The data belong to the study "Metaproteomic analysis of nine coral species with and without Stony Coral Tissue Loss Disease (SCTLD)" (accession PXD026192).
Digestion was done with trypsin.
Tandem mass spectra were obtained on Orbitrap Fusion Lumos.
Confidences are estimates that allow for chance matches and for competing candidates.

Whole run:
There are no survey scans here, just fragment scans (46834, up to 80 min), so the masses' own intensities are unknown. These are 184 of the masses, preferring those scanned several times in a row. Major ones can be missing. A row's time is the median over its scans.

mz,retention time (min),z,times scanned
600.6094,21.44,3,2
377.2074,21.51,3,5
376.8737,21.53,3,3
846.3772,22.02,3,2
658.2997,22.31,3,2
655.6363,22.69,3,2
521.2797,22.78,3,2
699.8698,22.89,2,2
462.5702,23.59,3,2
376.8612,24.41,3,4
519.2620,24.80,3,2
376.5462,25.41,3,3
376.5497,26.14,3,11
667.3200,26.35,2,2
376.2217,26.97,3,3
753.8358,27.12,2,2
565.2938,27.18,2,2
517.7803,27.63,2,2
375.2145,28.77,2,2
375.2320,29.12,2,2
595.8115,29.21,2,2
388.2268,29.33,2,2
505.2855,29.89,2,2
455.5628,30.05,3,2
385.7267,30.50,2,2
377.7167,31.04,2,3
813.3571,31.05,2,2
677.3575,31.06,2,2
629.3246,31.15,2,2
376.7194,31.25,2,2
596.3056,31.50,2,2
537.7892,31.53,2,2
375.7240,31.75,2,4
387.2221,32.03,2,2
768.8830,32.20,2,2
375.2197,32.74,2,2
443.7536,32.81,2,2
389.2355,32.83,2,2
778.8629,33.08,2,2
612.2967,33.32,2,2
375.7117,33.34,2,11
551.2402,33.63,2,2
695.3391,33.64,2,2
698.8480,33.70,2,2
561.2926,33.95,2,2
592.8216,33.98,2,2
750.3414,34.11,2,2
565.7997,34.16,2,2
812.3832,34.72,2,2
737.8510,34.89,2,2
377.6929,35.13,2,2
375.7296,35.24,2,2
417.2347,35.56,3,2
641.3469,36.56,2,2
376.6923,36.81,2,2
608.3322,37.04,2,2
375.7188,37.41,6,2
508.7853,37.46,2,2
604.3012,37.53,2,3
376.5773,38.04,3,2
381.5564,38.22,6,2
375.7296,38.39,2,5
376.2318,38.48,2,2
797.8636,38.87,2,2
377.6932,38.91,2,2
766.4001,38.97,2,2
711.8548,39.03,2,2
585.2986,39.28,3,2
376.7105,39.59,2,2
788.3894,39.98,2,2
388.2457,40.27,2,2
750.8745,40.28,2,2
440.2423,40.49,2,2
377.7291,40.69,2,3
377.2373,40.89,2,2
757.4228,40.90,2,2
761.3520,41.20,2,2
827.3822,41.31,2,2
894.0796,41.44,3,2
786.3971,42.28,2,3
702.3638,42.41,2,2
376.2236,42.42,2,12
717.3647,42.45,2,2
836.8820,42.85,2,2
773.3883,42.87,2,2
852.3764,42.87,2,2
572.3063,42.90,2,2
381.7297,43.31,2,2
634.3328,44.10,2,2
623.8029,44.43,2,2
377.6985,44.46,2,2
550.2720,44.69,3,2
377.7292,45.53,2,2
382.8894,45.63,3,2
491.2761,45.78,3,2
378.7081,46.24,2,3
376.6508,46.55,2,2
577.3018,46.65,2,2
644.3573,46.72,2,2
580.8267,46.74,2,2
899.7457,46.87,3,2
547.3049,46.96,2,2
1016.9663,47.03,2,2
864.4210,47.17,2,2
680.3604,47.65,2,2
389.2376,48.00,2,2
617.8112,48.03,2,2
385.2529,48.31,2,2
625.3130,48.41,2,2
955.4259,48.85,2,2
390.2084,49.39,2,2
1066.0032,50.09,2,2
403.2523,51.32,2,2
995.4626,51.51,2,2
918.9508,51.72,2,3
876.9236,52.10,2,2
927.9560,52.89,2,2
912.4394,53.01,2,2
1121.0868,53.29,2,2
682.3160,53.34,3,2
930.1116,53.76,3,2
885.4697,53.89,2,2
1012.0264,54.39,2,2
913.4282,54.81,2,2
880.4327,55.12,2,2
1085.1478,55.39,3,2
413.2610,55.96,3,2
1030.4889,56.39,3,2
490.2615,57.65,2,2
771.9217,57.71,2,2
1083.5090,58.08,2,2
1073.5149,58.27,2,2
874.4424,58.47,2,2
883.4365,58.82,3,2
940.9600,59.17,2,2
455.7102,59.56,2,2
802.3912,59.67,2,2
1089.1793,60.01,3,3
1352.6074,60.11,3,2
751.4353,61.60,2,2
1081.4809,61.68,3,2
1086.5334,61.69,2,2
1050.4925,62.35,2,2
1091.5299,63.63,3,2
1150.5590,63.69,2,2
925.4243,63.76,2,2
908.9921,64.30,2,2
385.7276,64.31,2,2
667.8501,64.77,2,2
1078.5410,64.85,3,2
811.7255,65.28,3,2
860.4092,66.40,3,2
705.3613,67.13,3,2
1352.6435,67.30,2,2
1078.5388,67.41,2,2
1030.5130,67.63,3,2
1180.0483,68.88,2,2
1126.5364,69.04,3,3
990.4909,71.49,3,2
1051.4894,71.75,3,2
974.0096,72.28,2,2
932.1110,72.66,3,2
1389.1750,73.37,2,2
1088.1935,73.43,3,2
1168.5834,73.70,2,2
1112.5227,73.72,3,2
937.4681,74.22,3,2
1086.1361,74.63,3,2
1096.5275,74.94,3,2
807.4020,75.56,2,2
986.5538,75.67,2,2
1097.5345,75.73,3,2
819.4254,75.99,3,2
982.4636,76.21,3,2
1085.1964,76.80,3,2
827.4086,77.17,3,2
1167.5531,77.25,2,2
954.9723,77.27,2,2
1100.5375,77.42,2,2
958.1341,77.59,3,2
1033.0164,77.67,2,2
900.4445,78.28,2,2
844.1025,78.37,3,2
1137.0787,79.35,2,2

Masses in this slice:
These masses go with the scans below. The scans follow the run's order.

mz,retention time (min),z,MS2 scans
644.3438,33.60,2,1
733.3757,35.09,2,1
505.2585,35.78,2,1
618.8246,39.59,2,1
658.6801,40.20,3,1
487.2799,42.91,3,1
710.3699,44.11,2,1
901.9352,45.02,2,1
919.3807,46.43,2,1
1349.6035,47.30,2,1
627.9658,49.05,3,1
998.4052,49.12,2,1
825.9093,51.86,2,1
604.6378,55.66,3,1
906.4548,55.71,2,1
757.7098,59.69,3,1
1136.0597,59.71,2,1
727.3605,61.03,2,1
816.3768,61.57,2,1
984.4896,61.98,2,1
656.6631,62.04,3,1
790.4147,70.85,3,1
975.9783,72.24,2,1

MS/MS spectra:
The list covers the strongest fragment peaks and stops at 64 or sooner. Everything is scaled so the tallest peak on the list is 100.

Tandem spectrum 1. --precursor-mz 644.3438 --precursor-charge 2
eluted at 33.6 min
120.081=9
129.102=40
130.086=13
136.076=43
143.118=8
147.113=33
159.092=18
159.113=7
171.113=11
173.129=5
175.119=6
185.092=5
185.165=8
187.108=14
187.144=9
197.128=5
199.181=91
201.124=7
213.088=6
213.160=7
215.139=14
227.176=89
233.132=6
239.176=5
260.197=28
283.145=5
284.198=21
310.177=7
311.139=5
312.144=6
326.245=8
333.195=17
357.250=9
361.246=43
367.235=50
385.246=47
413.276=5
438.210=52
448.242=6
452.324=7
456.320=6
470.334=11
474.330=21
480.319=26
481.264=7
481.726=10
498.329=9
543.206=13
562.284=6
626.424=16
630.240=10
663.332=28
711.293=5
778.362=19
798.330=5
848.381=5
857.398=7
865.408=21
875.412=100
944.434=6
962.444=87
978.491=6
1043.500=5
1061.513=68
Rank 1: LLVSPDTNDSVK
Posterior probability: 0.99
Peaks accounted for: y1-H2O = 129.102 | y1-NH3 = 130.086 | y1 = 147.113 | VS-CO internal = 159.113 | SP internal = 185.092 | LV-CO internal = 185.165 | VS internal = 187.108 | a2 = 199.181 | PD internal = 213.088 | LV internal = 213.160 | b2 = 227.176 | b3 = 326.245 | b4 = 413.276 | y8++ = 438.210 | y4 = 448.242 | y9++ = 481.726 | PDTND internal = 543.206 | y5 = 562.284 | PDTNDS internal = 630.240 | y6 = 663.332 | y7 = 778.362 | y8-H2O = 857.398 | y8 = 875.412 | y9-H2O = 944.434 | y9 = 962.444 | y10-H2O = 1043.500 | y10 = 1061.513

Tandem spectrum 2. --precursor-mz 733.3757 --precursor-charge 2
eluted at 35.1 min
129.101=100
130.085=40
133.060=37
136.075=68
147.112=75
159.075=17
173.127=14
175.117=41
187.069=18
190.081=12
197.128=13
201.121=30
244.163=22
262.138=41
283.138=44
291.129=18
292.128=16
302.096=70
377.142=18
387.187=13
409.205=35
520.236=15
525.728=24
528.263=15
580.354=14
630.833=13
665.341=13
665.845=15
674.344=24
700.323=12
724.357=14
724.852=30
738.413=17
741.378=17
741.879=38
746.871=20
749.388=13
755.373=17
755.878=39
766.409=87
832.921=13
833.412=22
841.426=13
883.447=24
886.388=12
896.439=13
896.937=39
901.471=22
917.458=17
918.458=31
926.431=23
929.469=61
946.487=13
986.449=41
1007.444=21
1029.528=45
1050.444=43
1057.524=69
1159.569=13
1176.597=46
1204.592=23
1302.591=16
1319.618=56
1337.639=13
Rank 1: RVGPGLGEYQFDK
Posterior probability: 0.99
Peaks accounted for: y1-H2O = 129.101 | y1-NH3 = 130.085 | imm. Y = 136.075 | y1 = 147.112 | y2 = 262.138 | y3 = 409.205 | y4-NH3 = 520.236 | b6 = 580.354 | y5 = 700.323 | precursor-H2O++ = 724.357 | precursor-NH3++ = 724.852 | a8 = 738.413 | b8-NH3 = 749.388 | b8 = 766.409 | y7 = 886.388 | b9 = 929.469 | b10 = 1057.524 | a11 = 1176.597 | b11 = 1204.592 | b12-NH3 = 1302.591 | b12 = 1319.618

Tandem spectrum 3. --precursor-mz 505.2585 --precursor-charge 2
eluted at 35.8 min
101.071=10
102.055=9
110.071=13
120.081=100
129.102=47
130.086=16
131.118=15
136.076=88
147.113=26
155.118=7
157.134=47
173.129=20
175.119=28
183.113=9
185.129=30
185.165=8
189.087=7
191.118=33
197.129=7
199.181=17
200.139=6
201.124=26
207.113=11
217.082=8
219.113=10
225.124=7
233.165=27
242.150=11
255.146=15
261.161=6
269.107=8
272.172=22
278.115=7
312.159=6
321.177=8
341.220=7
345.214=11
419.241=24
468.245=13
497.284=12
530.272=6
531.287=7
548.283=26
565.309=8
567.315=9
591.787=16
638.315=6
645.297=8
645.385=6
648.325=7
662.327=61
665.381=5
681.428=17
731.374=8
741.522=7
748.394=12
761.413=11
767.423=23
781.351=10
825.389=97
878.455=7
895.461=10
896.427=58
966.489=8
Rank 1: LAYNEFPR
Posterior probability: 0.99
Peaks accounted for: imm. E = 102.055 | imm. F = 120.081 | imm. Y = 136.076 | a2 = 157.134 | y1 = 175.119 | b2 = 185.129 | y2-NH3 = 255.146 | y2 = 272.172 | YN internal = 278.115 | y3 = 419.241 | y4-H2O = 530.272 | y4 = 548.283 | y5-NH3 = 645.297 | y5 = 662.327 | y6 = 825.389 | y7 = 896.427

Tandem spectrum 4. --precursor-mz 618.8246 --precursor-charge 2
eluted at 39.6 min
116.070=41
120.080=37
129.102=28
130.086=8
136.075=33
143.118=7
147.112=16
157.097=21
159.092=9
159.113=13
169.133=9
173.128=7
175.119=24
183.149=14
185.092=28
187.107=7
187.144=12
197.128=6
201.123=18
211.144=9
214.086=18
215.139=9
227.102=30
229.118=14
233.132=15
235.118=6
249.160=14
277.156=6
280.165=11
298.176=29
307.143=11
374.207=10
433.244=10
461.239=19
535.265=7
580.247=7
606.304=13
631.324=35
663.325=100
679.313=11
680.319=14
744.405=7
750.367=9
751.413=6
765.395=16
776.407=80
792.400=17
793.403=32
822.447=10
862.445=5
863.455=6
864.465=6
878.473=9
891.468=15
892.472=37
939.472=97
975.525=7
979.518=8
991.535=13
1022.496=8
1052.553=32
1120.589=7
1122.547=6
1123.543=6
Rank 1: SPIYLGATAGMR
Posterior probability: 0.99
Peaks accounted for: imm. Y = 136.075 | a2 = 157.097 | y1 = 175.119 | PI-CO internal = 183.149 | b2 = 185.092 | PI internal = 211.144 | IY-CO internal = 249.160 | IY internal = 277.156 | b3-H2O = 280.165 | b3 = 298.176 | PIY internal = 374.207 | a4 = 433.244 | b4 = 461.239 | y5 = 535.265 | y6 = 606.304 | y7 = 663.325 | y8 = 776.407 | y9 = 939.472 | y10 = 1052.553

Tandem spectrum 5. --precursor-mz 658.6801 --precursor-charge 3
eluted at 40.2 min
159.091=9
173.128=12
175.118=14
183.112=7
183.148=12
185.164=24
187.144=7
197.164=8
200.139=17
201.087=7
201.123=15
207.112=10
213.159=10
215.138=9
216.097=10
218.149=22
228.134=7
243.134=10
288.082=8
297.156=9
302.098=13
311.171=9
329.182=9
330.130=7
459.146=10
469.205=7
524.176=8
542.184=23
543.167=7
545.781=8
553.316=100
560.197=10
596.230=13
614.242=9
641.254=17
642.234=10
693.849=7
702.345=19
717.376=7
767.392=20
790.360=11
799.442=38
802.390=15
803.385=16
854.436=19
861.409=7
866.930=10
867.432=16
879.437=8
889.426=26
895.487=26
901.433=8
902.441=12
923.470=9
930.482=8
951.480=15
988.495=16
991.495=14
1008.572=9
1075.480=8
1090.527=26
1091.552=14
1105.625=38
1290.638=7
Rank 1: no peptide assigned

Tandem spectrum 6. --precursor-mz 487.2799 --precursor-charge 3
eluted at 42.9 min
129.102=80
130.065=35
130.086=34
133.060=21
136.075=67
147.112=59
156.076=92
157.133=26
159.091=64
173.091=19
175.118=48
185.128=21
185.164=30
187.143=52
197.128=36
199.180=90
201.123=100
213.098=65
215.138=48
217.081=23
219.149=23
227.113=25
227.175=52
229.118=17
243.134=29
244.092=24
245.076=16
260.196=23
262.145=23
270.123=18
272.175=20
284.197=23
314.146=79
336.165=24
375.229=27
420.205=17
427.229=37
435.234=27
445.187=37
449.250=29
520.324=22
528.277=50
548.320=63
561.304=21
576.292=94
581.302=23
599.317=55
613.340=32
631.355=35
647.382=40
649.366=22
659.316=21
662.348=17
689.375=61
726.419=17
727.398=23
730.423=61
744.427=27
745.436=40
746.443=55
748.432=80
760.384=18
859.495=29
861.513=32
Rank 1: VPTHIVTIATLTGH
Posterior probability: 0.99
Peaks accounted for: y1 = 156.076 | b2 = 197.128 | y2 = 213.098 | y3 = 314.146 | PTH internal = 336.165 | y4 = 427.229 | b4 = 435.234 | PTHI internal = 449.250 | a5 = 520.324 | y5 = 528.277 | b5 = 548.320 | y6-H2O = 581.302 | y6 = 599.317 | b6 = 647.382 | PTHIVT internal = 649.366 | b7-H2O = 730.423 | b7 = 748.432 | b8 = 861.513

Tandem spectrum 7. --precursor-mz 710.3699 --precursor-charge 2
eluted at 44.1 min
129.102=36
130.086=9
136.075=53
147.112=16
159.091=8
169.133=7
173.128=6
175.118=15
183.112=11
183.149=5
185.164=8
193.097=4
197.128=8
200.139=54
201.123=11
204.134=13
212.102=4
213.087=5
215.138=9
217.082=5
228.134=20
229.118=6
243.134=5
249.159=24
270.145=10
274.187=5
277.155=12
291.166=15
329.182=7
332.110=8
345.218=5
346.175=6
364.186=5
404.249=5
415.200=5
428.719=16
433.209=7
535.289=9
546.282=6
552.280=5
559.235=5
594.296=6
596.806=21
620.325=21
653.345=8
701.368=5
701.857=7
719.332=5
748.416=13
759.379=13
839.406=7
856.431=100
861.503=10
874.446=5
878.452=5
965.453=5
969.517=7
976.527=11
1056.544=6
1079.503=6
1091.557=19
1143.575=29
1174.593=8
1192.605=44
Rank 1: NLTDDLKSELSGK
Posterior probability: 0.99
Peaks accounted for: y1-H2O = 129.102 | y1-NH3 = 130.086 | y1 = 147.112 | a2 = 200.139 | y2 = 204.134 | b2 = 228.134 | y3 = 291.166 | b3 = 329.182 | TDD internal = 332.110 | y4 = 404.249 | y10++ = 546.282 | b5 = 559.235 | y11++ = 596.806 | y6 = 620.325 | y12++ = 653.345 | precursor-H2O++ = 701.368 | precursor-NH3++ = 701.857 | y7 = 748.416 | y8 = 861.503 | y9 = 976.527 | y10 = 1091.557 | y11-H2O = 1174.593 | y11 = 1192.605

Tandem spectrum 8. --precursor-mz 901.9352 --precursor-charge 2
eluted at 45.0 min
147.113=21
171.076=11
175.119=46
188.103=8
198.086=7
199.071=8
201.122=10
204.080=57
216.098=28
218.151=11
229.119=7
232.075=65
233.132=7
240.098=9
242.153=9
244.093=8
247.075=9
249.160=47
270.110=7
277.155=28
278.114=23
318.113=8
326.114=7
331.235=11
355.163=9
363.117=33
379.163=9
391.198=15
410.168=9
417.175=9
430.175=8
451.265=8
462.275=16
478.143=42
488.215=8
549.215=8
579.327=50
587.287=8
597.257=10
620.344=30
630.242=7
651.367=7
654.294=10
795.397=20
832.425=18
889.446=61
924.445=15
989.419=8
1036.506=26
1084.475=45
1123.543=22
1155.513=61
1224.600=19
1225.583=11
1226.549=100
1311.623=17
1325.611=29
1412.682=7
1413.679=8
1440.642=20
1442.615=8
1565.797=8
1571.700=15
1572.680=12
Rank 1: no peptide assigned

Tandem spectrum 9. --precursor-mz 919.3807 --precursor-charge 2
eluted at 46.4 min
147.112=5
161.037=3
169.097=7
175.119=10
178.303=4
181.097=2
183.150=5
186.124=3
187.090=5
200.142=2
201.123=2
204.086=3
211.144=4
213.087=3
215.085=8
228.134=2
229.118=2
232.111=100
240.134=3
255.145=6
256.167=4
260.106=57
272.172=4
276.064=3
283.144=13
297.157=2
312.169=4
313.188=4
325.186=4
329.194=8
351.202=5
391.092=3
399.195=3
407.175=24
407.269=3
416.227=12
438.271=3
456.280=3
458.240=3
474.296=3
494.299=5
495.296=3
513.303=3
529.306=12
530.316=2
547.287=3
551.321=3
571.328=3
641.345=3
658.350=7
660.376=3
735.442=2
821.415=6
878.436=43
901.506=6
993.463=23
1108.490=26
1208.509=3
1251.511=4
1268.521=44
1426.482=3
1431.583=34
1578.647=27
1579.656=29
Rank 1: C[Carbamidomethyl]VFYC[Carbamidomethyl]DDGYELSGPR
Posterior probability: 0.99
Peaks accounted for: y1 = 175.119 | LS internal = 201.123 | a2 = 232.111 | y2-NH3 = 255.145 | b2 = 260.106 | y2 = 272.172 | C[Carbamidomethyl]D internal = 276.064 | y3-NH3 = 312.169 | y3 = 329.194 | C[Carbamidomethyl]DD internal = 391.092 | y4-NH3 = 399.195 | b3 = 407.175 | y4 = 416.227 | y5 = 529.306 | y6 = 658.350 | y7 = 821.415 | y8 = 878.436 | y9 = 993.463 | y10 = 1108.490 | y11 = 1268.521 | y12 = 1431.583 | y13 = 1578.647 | y13 isotope = 1579.656

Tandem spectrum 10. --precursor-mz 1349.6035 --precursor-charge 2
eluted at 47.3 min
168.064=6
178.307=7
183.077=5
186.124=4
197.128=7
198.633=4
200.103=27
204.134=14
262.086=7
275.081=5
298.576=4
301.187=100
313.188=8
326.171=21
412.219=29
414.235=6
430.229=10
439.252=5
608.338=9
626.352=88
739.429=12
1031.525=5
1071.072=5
Rank 1: no reliable match

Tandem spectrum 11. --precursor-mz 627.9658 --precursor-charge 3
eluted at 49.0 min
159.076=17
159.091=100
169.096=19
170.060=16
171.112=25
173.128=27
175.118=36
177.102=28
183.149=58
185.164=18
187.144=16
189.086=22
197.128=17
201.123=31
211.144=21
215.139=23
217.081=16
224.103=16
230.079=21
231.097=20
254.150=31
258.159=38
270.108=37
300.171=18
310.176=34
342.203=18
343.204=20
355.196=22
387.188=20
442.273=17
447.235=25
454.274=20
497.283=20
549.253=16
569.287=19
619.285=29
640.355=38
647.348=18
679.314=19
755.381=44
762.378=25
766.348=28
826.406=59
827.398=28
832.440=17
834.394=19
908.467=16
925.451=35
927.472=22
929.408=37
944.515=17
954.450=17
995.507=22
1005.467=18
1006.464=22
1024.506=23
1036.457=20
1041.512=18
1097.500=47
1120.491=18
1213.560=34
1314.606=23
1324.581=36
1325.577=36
Rank 1: NGPIWTGDNTADWGHLK
Posterior probability: 0.99
Peaks accounted for: imm. W = 159.091 | y4 = 454.274 | y5 = 640.355 | y6 = 755.381 | y7 = 826.406 | y8 = 927.472 | y9 = 1041.512 | y11 = 1213.560 | y12 = 1314.606

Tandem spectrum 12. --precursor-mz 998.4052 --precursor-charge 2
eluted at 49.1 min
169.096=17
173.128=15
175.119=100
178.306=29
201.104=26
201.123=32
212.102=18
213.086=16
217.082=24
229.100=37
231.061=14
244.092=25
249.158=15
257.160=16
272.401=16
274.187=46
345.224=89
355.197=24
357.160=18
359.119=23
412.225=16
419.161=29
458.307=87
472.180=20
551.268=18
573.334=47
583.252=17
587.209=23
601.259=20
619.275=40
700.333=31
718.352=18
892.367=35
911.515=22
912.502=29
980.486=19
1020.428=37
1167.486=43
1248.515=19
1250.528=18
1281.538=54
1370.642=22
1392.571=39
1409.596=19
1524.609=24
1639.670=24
Rank 1: unidentified

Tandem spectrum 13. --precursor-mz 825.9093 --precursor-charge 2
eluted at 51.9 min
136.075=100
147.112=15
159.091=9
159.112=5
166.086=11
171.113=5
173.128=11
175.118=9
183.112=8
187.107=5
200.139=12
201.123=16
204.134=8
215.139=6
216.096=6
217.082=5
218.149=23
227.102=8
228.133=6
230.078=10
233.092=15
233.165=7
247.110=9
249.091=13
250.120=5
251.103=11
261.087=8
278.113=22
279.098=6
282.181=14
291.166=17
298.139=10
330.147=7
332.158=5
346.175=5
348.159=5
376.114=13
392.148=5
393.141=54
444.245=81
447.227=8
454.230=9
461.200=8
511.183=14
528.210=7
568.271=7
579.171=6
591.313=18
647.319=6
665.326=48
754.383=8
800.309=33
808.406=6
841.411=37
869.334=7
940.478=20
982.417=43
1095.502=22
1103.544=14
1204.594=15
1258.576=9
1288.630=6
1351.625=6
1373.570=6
Rank 1: LSVM[Oxidation]TYVSYFPEAK
Posterior probability: 0.99
Peaks accounted for: imm. Y = 136.075 | y1 = 147.112 | SV-CO internal = 159.112 | a2 = 173.128 | b2-H2O = 183.112 | SV internal = 187.107 | y2-H2O = 200.139 | b2 = 201.123 | y2 = 218.149 | PE internal = 227.102 | SY-H2O internal = 233.092 | VM[Oxidation] internal = 247.110 | M[Oxidation]T internal = 249.091 | SY internal = 251.103 | b3-H2O = 282.181 | PEA internal = 298.139 | VM[Oxidation]T-H2O internal = 330.147 | VM[Oxidation]T internal = 348.159 | y4 = 444.245 | b4 = 447.227 | y5 = 591.313 | y6 = 754.383 | y7 = 841.411 | y8 = 940.478 | y9 = 1103.544 | y10 = 1204.594 | y11 = 1351.625

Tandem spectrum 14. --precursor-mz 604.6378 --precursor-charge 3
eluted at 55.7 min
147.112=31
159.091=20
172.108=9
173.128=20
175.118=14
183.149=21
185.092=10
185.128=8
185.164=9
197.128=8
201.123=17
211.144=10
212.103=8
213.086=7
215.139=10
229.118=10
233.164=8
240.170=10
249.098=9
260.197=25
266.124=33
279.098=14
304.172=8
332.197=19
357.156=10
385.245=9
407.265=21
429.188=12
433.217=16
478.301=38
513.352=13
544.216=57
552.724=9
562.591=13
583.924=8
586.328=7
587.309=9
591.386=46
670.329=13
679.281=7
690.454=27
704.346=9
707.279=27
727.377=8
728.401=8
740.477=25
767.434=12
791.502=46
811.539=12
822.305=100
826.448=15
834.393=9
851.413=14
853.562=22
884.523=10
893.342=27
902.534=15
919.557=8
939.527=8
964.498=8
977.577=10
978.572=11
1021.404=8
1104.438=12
Rank 1: HQYDYDAQTVIAFLK
Posterior probability: 0.99
Peaks accounted for: y1 = 147.112 | TV-CO internal = 173.128 | IA internal = 185.128 | TV internal = 201.123 | b2-NH3 = 249.098 | y2 = 260.197 | b2 = 266.124 | YD internal = 279.098 | IAF internal = 332.197 | TVIA internal = 385.245 | y3 = 407.265 | b3 = 429.188 | y4 = 478.301 | b4 = 544.216 | b9-H2O++ = 552.724 | y5 = 591.386 | a5 = 679.281 | y6 = 690.454 | b5 = 707.279 | y7 = 791.502 | b6 = 822.305 | b7 = 893.342 | y8-NH3 = 902.534 | y8 = 919.557 | b8 = 1021.404 | b9-H2O = 1104.438

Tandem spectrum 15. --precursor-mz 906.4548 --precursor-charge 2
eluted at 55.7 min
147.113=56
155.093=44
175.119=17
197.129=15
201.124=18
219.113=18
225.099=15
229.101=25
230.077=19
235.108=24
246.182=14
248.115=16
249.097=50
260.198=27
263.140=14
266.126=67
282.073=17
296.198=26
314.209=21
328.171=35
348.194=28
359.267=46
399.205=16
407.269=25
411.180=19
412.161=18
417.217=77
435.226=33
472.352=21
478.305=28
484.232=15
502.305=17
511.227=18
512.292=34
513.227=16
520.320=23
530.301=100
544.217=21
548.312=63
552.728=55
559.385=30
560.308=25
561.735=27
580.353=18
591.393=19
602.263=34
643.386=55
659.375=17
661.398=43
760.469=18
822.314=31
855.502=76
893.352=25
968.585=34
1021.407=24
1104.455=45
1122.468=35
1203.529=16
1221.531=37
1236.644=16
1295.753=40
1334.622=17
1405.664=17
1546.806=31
Same neutral mass as scan 14, at another charge and at about the same time. Recurring here: that scan's b6, b7, b8, y1, y2, y3, y4 and y5.
Rank 1: HQYDYDAQTVIAFLK
Posterior probability: 0.99
Peaks accounted for: y1 = 147.113 | b2-H2O = 248.115 | b2-NH3 = 249.097 | y2 = 260.198 | b2 = 266.126 | TVI-H2O internal = 296.198 | TVI internal = 314.209 | y3 = 407.269 | b3-H2O = 411.180 | b3-NH3 = 412.161 | y4 = 478.305 | b4 = 544.217 | b9-H2O++ = 552.728 | b9++ = 561.735 | y5 = 591.393 | b10-H2O++ = 602.263 | b6 = 822.314 | b7 = 893.352 | b8 = 1021.407 | b9-H2O = 1104.455 | b9 = 1122.468 | b10-H2O = 1203.529 | b10 = 1221.531 | b11 = 1334.622 | b12 = 1405.664 | y13 = 1546.806

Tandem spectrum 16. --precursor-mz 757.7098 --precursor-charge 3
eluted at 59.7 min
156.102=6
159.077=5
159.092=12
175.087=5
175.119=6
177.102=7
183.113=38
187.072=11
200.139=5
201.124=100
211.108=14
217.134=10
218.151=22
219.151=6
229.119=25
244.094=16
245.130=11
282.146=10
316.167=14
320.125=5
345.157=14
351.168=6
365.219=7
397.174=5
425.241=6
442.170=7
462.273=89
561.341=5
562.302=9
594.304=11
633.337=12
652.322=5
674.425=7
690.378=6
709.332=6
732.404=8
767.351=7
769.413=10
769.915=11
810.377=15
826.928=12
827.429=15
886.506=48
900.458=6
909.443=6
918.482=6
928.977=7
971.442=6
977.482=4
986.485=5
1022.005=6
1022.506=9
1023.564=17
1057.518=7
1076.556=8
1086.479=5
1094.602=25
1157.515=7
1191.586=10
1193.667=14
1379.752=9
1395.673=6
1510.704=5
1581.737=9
Rank 1: EVADGFDGTWVAHPDLVPFAK
Posterior probability: 0.99
Peaks accounted for: GT internal = 159.077 | imm. W = 159.092 | y3++ = 183.113 | AD internal = 187.072 | y2-H2O = 200.139 | a2 = 201.124 | b2-H2O = 211.108 | PF-CO internal = 217.134 | y2 = 218.151 | y2 isotope = 219.151 | b2 = 229.119 | ADG internal = 244.094 | PF internal = 245.130 | b3-H2O = 282.146 | PFA internal = 316.167 | DGF internal = 320.125 | GTW internal = 345.157 | y3 = 365.219 | b4-H2O = 397.174 | PDLV internal = 425.241 | y4 = 462.273 | y5 = 561.341 | y6 = 674.425 | y12++ = 690.378 | y14++ = 769.413 | y14++ isotope = 769.915 | y15++ = 826.928 | y15++ isotope = 827.429 | y8 = 886.506 | y16++ = 900.458 | y17++ = 928.977 | y18-H2O++ = 977.482 | y18++ = 986.485 | y19++ = 1022.005 | y19++ isotope = 1022.506 | y9 = 1023.564 | y10 = 1094.602 | y11 = 1193.667 | y12 = 1379.752

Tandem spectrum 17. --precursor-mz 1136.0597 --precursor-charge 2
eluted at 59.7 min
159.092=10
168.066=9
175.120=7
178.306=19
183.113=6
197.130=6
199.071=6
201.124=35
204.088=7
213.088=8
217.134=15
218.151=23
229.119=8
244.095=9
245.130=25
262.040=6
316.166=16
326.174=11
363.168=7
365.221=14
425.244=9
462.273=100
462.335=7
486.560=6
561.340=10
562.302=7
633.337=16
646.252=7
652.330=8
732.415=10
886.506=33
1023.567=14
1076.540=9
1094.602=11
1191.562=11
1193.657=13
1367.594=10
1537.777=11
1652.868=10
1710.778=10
Same neutral mass as scan 16, at another charge and at about the same time. Shared peaks include that scan's b2, y2, y3, y4, y5, y8, y9 and y10.
Rank 1: EVADGFDGTWVAHPDLVPFAK
Posterior probability: 0.99
Peaks accounted for: imm. W = 159.092 | VP internal = 197.130 | a2 = 201.124 | PD internal = 213.088 | PF-CO internal = 217.134 | y2 = 218.151 | b2 = 229.119 | ADG internal = 244.095 | PF internal = 245.130 | PFA internal = 316.166 | PDL internal = 326.174 | y3 = 365.221 | PDLV internal = 425.244 | y4 = 462.273 | y5 = 561.340 | y8 = 886.506 | y9 = 1023.567 | y10 = 1094.602 | b13-H2O = 1367.594 | b16 = 1710.778

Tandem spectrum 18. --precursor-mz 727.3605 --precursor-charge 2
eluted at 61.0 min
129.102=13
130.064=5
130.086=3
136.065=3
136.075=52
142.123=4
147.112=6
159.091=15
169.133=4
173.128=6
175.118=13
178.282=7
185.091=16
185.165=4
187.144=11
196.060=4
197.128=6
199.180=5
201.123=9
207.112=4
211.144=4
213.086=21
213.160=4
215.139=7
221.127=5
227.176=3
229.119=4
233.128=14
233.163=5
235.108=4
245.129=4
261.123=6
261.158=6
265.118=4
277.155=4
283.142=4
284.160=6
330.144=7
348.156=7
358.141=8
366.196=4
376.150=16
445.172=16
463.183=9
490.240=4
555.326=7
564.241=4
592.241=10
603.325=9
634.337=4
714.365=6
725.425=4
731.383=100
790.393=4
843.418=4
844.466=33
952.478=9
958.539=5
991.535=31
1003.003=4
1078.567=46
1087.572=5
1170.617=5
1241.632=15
Rank 1: DPYAYIPFSAGPR
Posterior probability: 0.99
Peaks accounted for: imm. Y = 136.075 | y1 = 175.118 | a2 = 185.091 | YA-CO internal = 207.112 | IP internal = 211.144 | b2 = 213.086 | PY-CO internal = 233.128 | YA internal = 235.108 | PF internal = 245.129 | PY internal = 261.123 | YI internal = 277.155 | a3 = 348.156 | b3-H2O = 358.141 | y7++ = 366.196 | b3 = 376.150 | b5-H2O = 592.241 | y6 = 634.337 | y7 = 731.383 | y8 = 844.466 | y10 = 1078.567 | y11 = 1241.632

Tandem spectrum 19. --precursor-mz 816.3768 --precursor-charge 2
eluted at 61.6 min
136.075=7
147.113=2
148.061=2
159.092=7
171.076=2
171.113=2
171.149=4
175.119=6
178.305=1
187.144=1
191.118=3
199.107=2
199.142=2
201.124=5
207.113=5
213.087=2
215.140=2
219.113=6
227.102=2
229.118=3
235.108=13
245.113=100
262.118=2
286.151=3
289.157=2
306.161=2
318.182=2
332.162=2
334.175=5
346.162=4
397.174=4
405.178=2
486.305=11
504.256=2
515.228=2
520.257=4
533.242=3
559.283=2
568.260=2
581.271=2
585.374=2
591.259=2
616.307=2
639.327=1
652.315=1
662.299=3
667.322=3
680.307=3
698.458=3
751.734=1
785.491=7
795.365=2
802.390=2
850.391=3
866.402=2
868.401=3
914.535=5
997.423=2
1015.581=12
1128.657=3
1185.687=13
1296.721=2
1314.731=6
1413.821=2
Rank 1: YAVWFGGSM[Oxidation]LASTPE
Posterior probability: 0.99
Peaks accounted for: imm. Y = 136.075 | y1 = 148.061 | imm. W = 159.092 | AV internal = 171.113 | TP internal = 199.107 | a2 = 207.113 | y2-H2O = 227.102 | b2 = 235.108 | y2 = 245.113 | FGG internal = 262.118 | M[Oxidation]LA internal = 332.162 | b3 = 334.175 | y3 = 346.162 | GSM[Oxidation]L internal = 405.178 | b4 = 520.257 | a5 = 639.327 | b5 = 667.322 | b8-H2O = 850.391 | b8 = 868.401 | b9-H2O = 997.423

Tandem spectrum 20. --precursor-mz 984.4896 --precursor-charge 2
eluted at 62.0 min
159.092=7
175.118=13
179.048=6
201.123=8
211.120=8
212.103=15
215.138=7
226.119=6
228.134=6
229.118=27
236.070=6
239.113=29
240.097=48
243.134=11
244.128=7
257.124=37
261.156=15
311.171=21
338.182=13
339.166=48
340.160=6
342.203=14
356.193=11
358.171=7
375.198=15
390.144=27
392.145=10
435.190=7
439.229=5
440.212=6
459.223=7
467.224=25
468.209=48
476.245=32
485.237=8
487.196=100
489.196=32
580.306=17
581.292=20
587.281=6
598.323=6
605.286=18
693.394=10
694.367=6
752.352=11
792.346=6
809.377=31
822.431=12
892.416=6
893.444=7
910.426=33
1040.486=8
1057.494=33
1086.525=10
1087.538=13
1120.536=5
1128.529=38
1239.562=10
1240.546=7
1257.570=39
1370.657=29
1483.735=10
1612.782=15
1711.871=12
Rank 1: QQVELLEAFTGFETNNK
Posterior probability: 0.99
Peaks accounted for: VE-CO internal = 201.123 | EL-CO internal = 215.138 | QV internal = 228.134 | VE internal = 229.118 | b2-H2O = 239.113 | b2-NH3 = 240.097 | EL internal = 243.134 | y2-NH3 = 244.128 | b2 = 257.124 | y2 = 261.156 | b3-H2O = 338.182 | b3-NH3 = 339.166 | VEL internal = 342.203 | b3 = 356.193 | y3-NH3 = 358.171 | y3 = 375.198 | TGFE internal = 435.190 | y4-NH3 = 459.223 | b4-H2O = 467.224 | b4-NH3 = 468.209 | y4 = 476.245 | b4 = 485.237 | b5-H2O = 580.306 | b5-NH3 = 581.292 | y5-H2O = 587.281 | b5 = 598.323 | y5 = 605.286 | b6-H2O = 693.394 | b6-NH3 = 694.367 | y6 = 752.352 | y7-NH3 = 792.346 | y7 = 809.377 | b7-H2O = 822.431 | y8-H2O = 892.416 | y8 = 910.426 | y9 = 1057.494 | y10 = 1128.529 | y11-H2O = 1239.562 | y11-NH3 = 1240.546 | y11 = 1257.570 | y12 = 1370.657 | y13 = 1483.735 | y14 = 1612.782 | y15 = 1711.871

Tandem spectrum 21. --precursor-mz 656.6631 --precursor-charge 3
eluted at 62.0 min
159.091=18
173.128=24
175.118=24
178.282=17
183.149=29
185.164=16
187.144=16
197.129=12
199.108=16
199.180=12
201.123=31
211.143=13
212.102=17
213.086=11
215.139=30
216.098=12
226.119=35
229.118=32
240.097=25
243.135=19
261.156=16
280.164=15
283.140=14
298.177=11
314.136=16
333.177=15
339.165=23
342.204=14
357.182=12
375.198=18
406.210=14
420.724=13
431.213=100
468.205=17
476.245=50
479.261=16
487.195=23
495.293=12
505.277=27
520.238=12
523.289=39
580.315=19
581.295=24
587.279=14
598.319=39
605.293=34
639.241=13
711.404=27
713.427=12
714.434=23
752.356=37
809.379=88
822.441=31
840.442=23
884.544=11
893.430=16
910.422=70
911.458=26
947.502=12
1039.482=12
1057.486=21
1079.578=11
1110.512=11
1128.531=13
Same neutral mass as scan 20, at another charge and at about the same time. Shared peaks include that scan's y3, y4, y5, y6, y7, y8, y9 and y10.
Rank 1: QQVELLEAFTGFETNNK
Posterior probability: 0.99
Peaks accounted for: VE-CO internal = 201.123 | EL-CO internal = 215.139 | TN internal = 216.098 | VE internal = 229.118 | b2-NH3 = 240.097 | EL internal = 243.135 | y2 = 261.156 | b3-NH3 = 339.165 | VEL internal = 342.204 | y3 = 375.198 | b4-NH3 = 468.205 | y4 = 476.245 | b5-NH3 = 581.295 | y5-H2O = 587.279 | b5 = 598.319 | y5 = 605.293 | b6 = 711.404 | y6 = 752.356 | y7 = 809.379 | b7-H2O = 822.441 | b7 = 840.442 | y8 = 910.422 | y16-H2O++ = 911.458 | y9-H2O = 1039.482 | y9 = 1057.486 | y10-H2O = 1110.512 | y10 = 1128.531

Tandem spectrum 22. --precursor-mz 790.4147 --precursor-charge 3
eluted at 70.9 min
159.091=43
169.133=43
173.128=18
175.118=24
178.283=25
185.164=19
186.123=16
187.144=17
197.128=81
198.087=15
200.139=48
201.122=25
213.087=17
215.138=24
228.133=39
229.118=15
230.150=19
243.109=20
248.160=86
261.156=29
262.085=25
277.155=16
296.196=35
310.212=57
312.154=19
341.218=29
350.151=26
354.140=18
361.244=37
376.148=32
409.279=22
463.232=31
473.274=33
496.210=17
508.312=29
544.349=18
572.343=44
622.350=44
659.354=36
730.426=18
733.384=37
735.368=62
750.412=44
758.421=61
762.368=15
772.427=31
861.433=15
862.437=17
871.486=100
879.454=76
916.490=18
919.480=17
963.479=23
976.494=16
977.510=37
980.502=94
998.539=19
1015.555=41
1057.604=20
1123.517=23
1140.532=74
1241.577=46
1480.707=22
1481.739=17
Rank 1: VPVLYWLSGLTC[Carbamidomethyl]TEQNFITK
Posterior probability: 0.99
Peaks accounted for: imm. W = 159.091 | a2 = 169.133 | LS-CO internal = 173.128 | LT-CO internal = 187.144 | b2 = 197.128 | LS internal = 201.122 | LT internal = 215.138 | y2-H2O = 230.150 | QN internal = 243.109 | y2 = 248.160 | TC[Carbamidomethyl] internal = 262.085 | LY internal = 277.155 | b3 = 296.196 | PVL internal = 310.212 | YW internal = 350.151 | y3 = 361.244 | b4 = 409.279 | LYW internal = 463.232 | PVLY internal = 473.274 | y4 = 508.312 | a5 = 544.349 | b5 = 572.343 | y5 = 622.350 | PVLYW internal = 659.354 | a6 = 730.426 | y6-NH3 = 733.384 | y6 = 750.412 | b6 = 758.421 | y7 = 879.454 | y8-NH3 = 963.479 | y8 = 980.502 | b9 = 1015.555 | y9 = 1140.532 | y10 = 1241.577 | y13-H2O = 1480.707

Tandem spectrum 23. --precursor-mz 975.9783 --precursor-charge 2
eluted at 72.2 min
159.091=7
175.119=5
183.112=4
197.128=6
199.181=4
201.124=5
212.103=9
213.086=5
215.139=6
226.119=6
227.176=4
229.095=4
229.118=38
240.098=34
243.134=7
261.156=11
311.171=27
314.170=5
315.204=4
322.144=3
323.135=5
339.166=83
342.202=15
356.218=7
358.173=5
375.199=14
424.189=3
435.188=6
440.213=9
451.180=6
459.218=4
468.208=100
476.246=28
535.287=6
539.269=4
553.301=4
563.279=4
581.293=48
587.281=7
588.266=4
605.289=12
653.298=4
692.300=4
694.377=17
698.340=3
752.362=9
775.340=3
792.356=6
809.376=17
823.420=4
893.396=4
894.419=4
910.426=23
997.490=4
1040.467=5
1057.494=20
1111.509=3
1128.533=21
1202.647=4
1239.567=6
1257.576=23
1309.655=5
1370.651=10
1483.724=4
Compared with scan 20, the neutral mass is about 17.02 Da lighter. The peaks in common include scan 20's y5, y6, y7, y8, y9, y10, y11 and y12. Shifted by that mass: that scan's b2 to 240.098, b3 to 339.166, b4 to 468.208, b5 to 581.293.
Rank 1: [Gln->pyro-Glu]-QQVELLEAFTGFETNNK
Posterior probability: 0.99
Peaks accounted for: LL-CO internal = 199.181 | VE-CO internal = 201.124 | a2 = 212.103 | EL-CO internal = 215.139 | LL internal = 227.176 | NN internal = 229.095 | VE internal = 229.118 | b2 = 240.098 | EL internal = 243.134 | y2 = 261.156 | a3 = 311.171 | LEA internal = 314.170 | b3 = 339.166 | VEL internal = 342.202 | ELL internal = 356.218 | y3-NH3 = 358.173 | y3 = 375.199 | TGFE internal = 435.188 | a4 = 440.213 | b4-NH3 = 451.180 | y4-NH3 = 459.218 | b4 = 468.208 | y4 = 476.246 | a5 = 553.301 | b5-H2O = 563.279 | b5 = 581.293 | y5-H2O = 587.281 | y5-NH3 = 588.266 | y5 = 605.289 | b6 = 694.377 | y6 = 752.362 | y7-NH3 = 792.356 | y7 = 809.376 | b7 = 823.420 | y8-NH3 = 893.396 | y8 = 910.426 | y9-NH3 = 1040.467 | y9 = 1057.494 | y10-NH3 = 1111.509 | y10 = 1128.533 | y11-H2O = 1239.567 | y11 = 1257.576 | y12 = 1370.651

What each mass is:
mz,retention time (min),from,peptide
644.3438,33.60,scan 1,LLVSPDTNDSVK
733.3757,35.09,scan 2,RVGPGLGEYQFDK
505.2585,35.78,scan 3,LAYNEFPR
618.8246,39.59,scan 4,SPIYLGATAGMR
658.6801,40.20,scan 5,unknown
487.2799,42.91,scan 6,VPTHIVTIATLTGH
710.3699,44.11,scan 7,NLTDDLKSELSGK
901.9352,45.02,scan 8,unknown
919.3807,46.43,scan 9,C[Carbamidomethyl]VFYC[Carbamidomethyl]DDGYELSGPR
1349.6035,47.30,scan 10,unknown
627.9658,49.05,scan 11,NGPIWTGDNTADWGHLK
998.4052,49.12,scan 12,unknown
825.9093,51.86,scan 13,LSVM[Oxidation]TYVSYFPEAK
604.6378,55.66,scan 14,HQYDYDAQTVIAFLK
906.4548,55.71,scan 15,HQYDYDAQTVIAFLK
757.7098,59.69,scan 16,EVADGFDGTWVAHPDLVPFAK
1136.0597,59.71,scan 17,EVADGFDGTWVAHPDLVPFAK
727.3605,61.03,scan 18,DPYAYIPFSAGPR
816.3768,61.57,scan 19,YAVWFGGSM[Oxidation]LASTPE
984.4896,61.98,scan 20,QQVELLEAFTGFETNNK
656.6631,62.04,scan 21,QQVELLEAFTGFETNNK
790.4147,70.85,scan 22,VPVLYWLSGLTC[Carbamidomethyl]TEQNFITK
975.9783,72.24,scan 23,[Gln->pyro-Glu]-QQVELLEAFTGFETNNK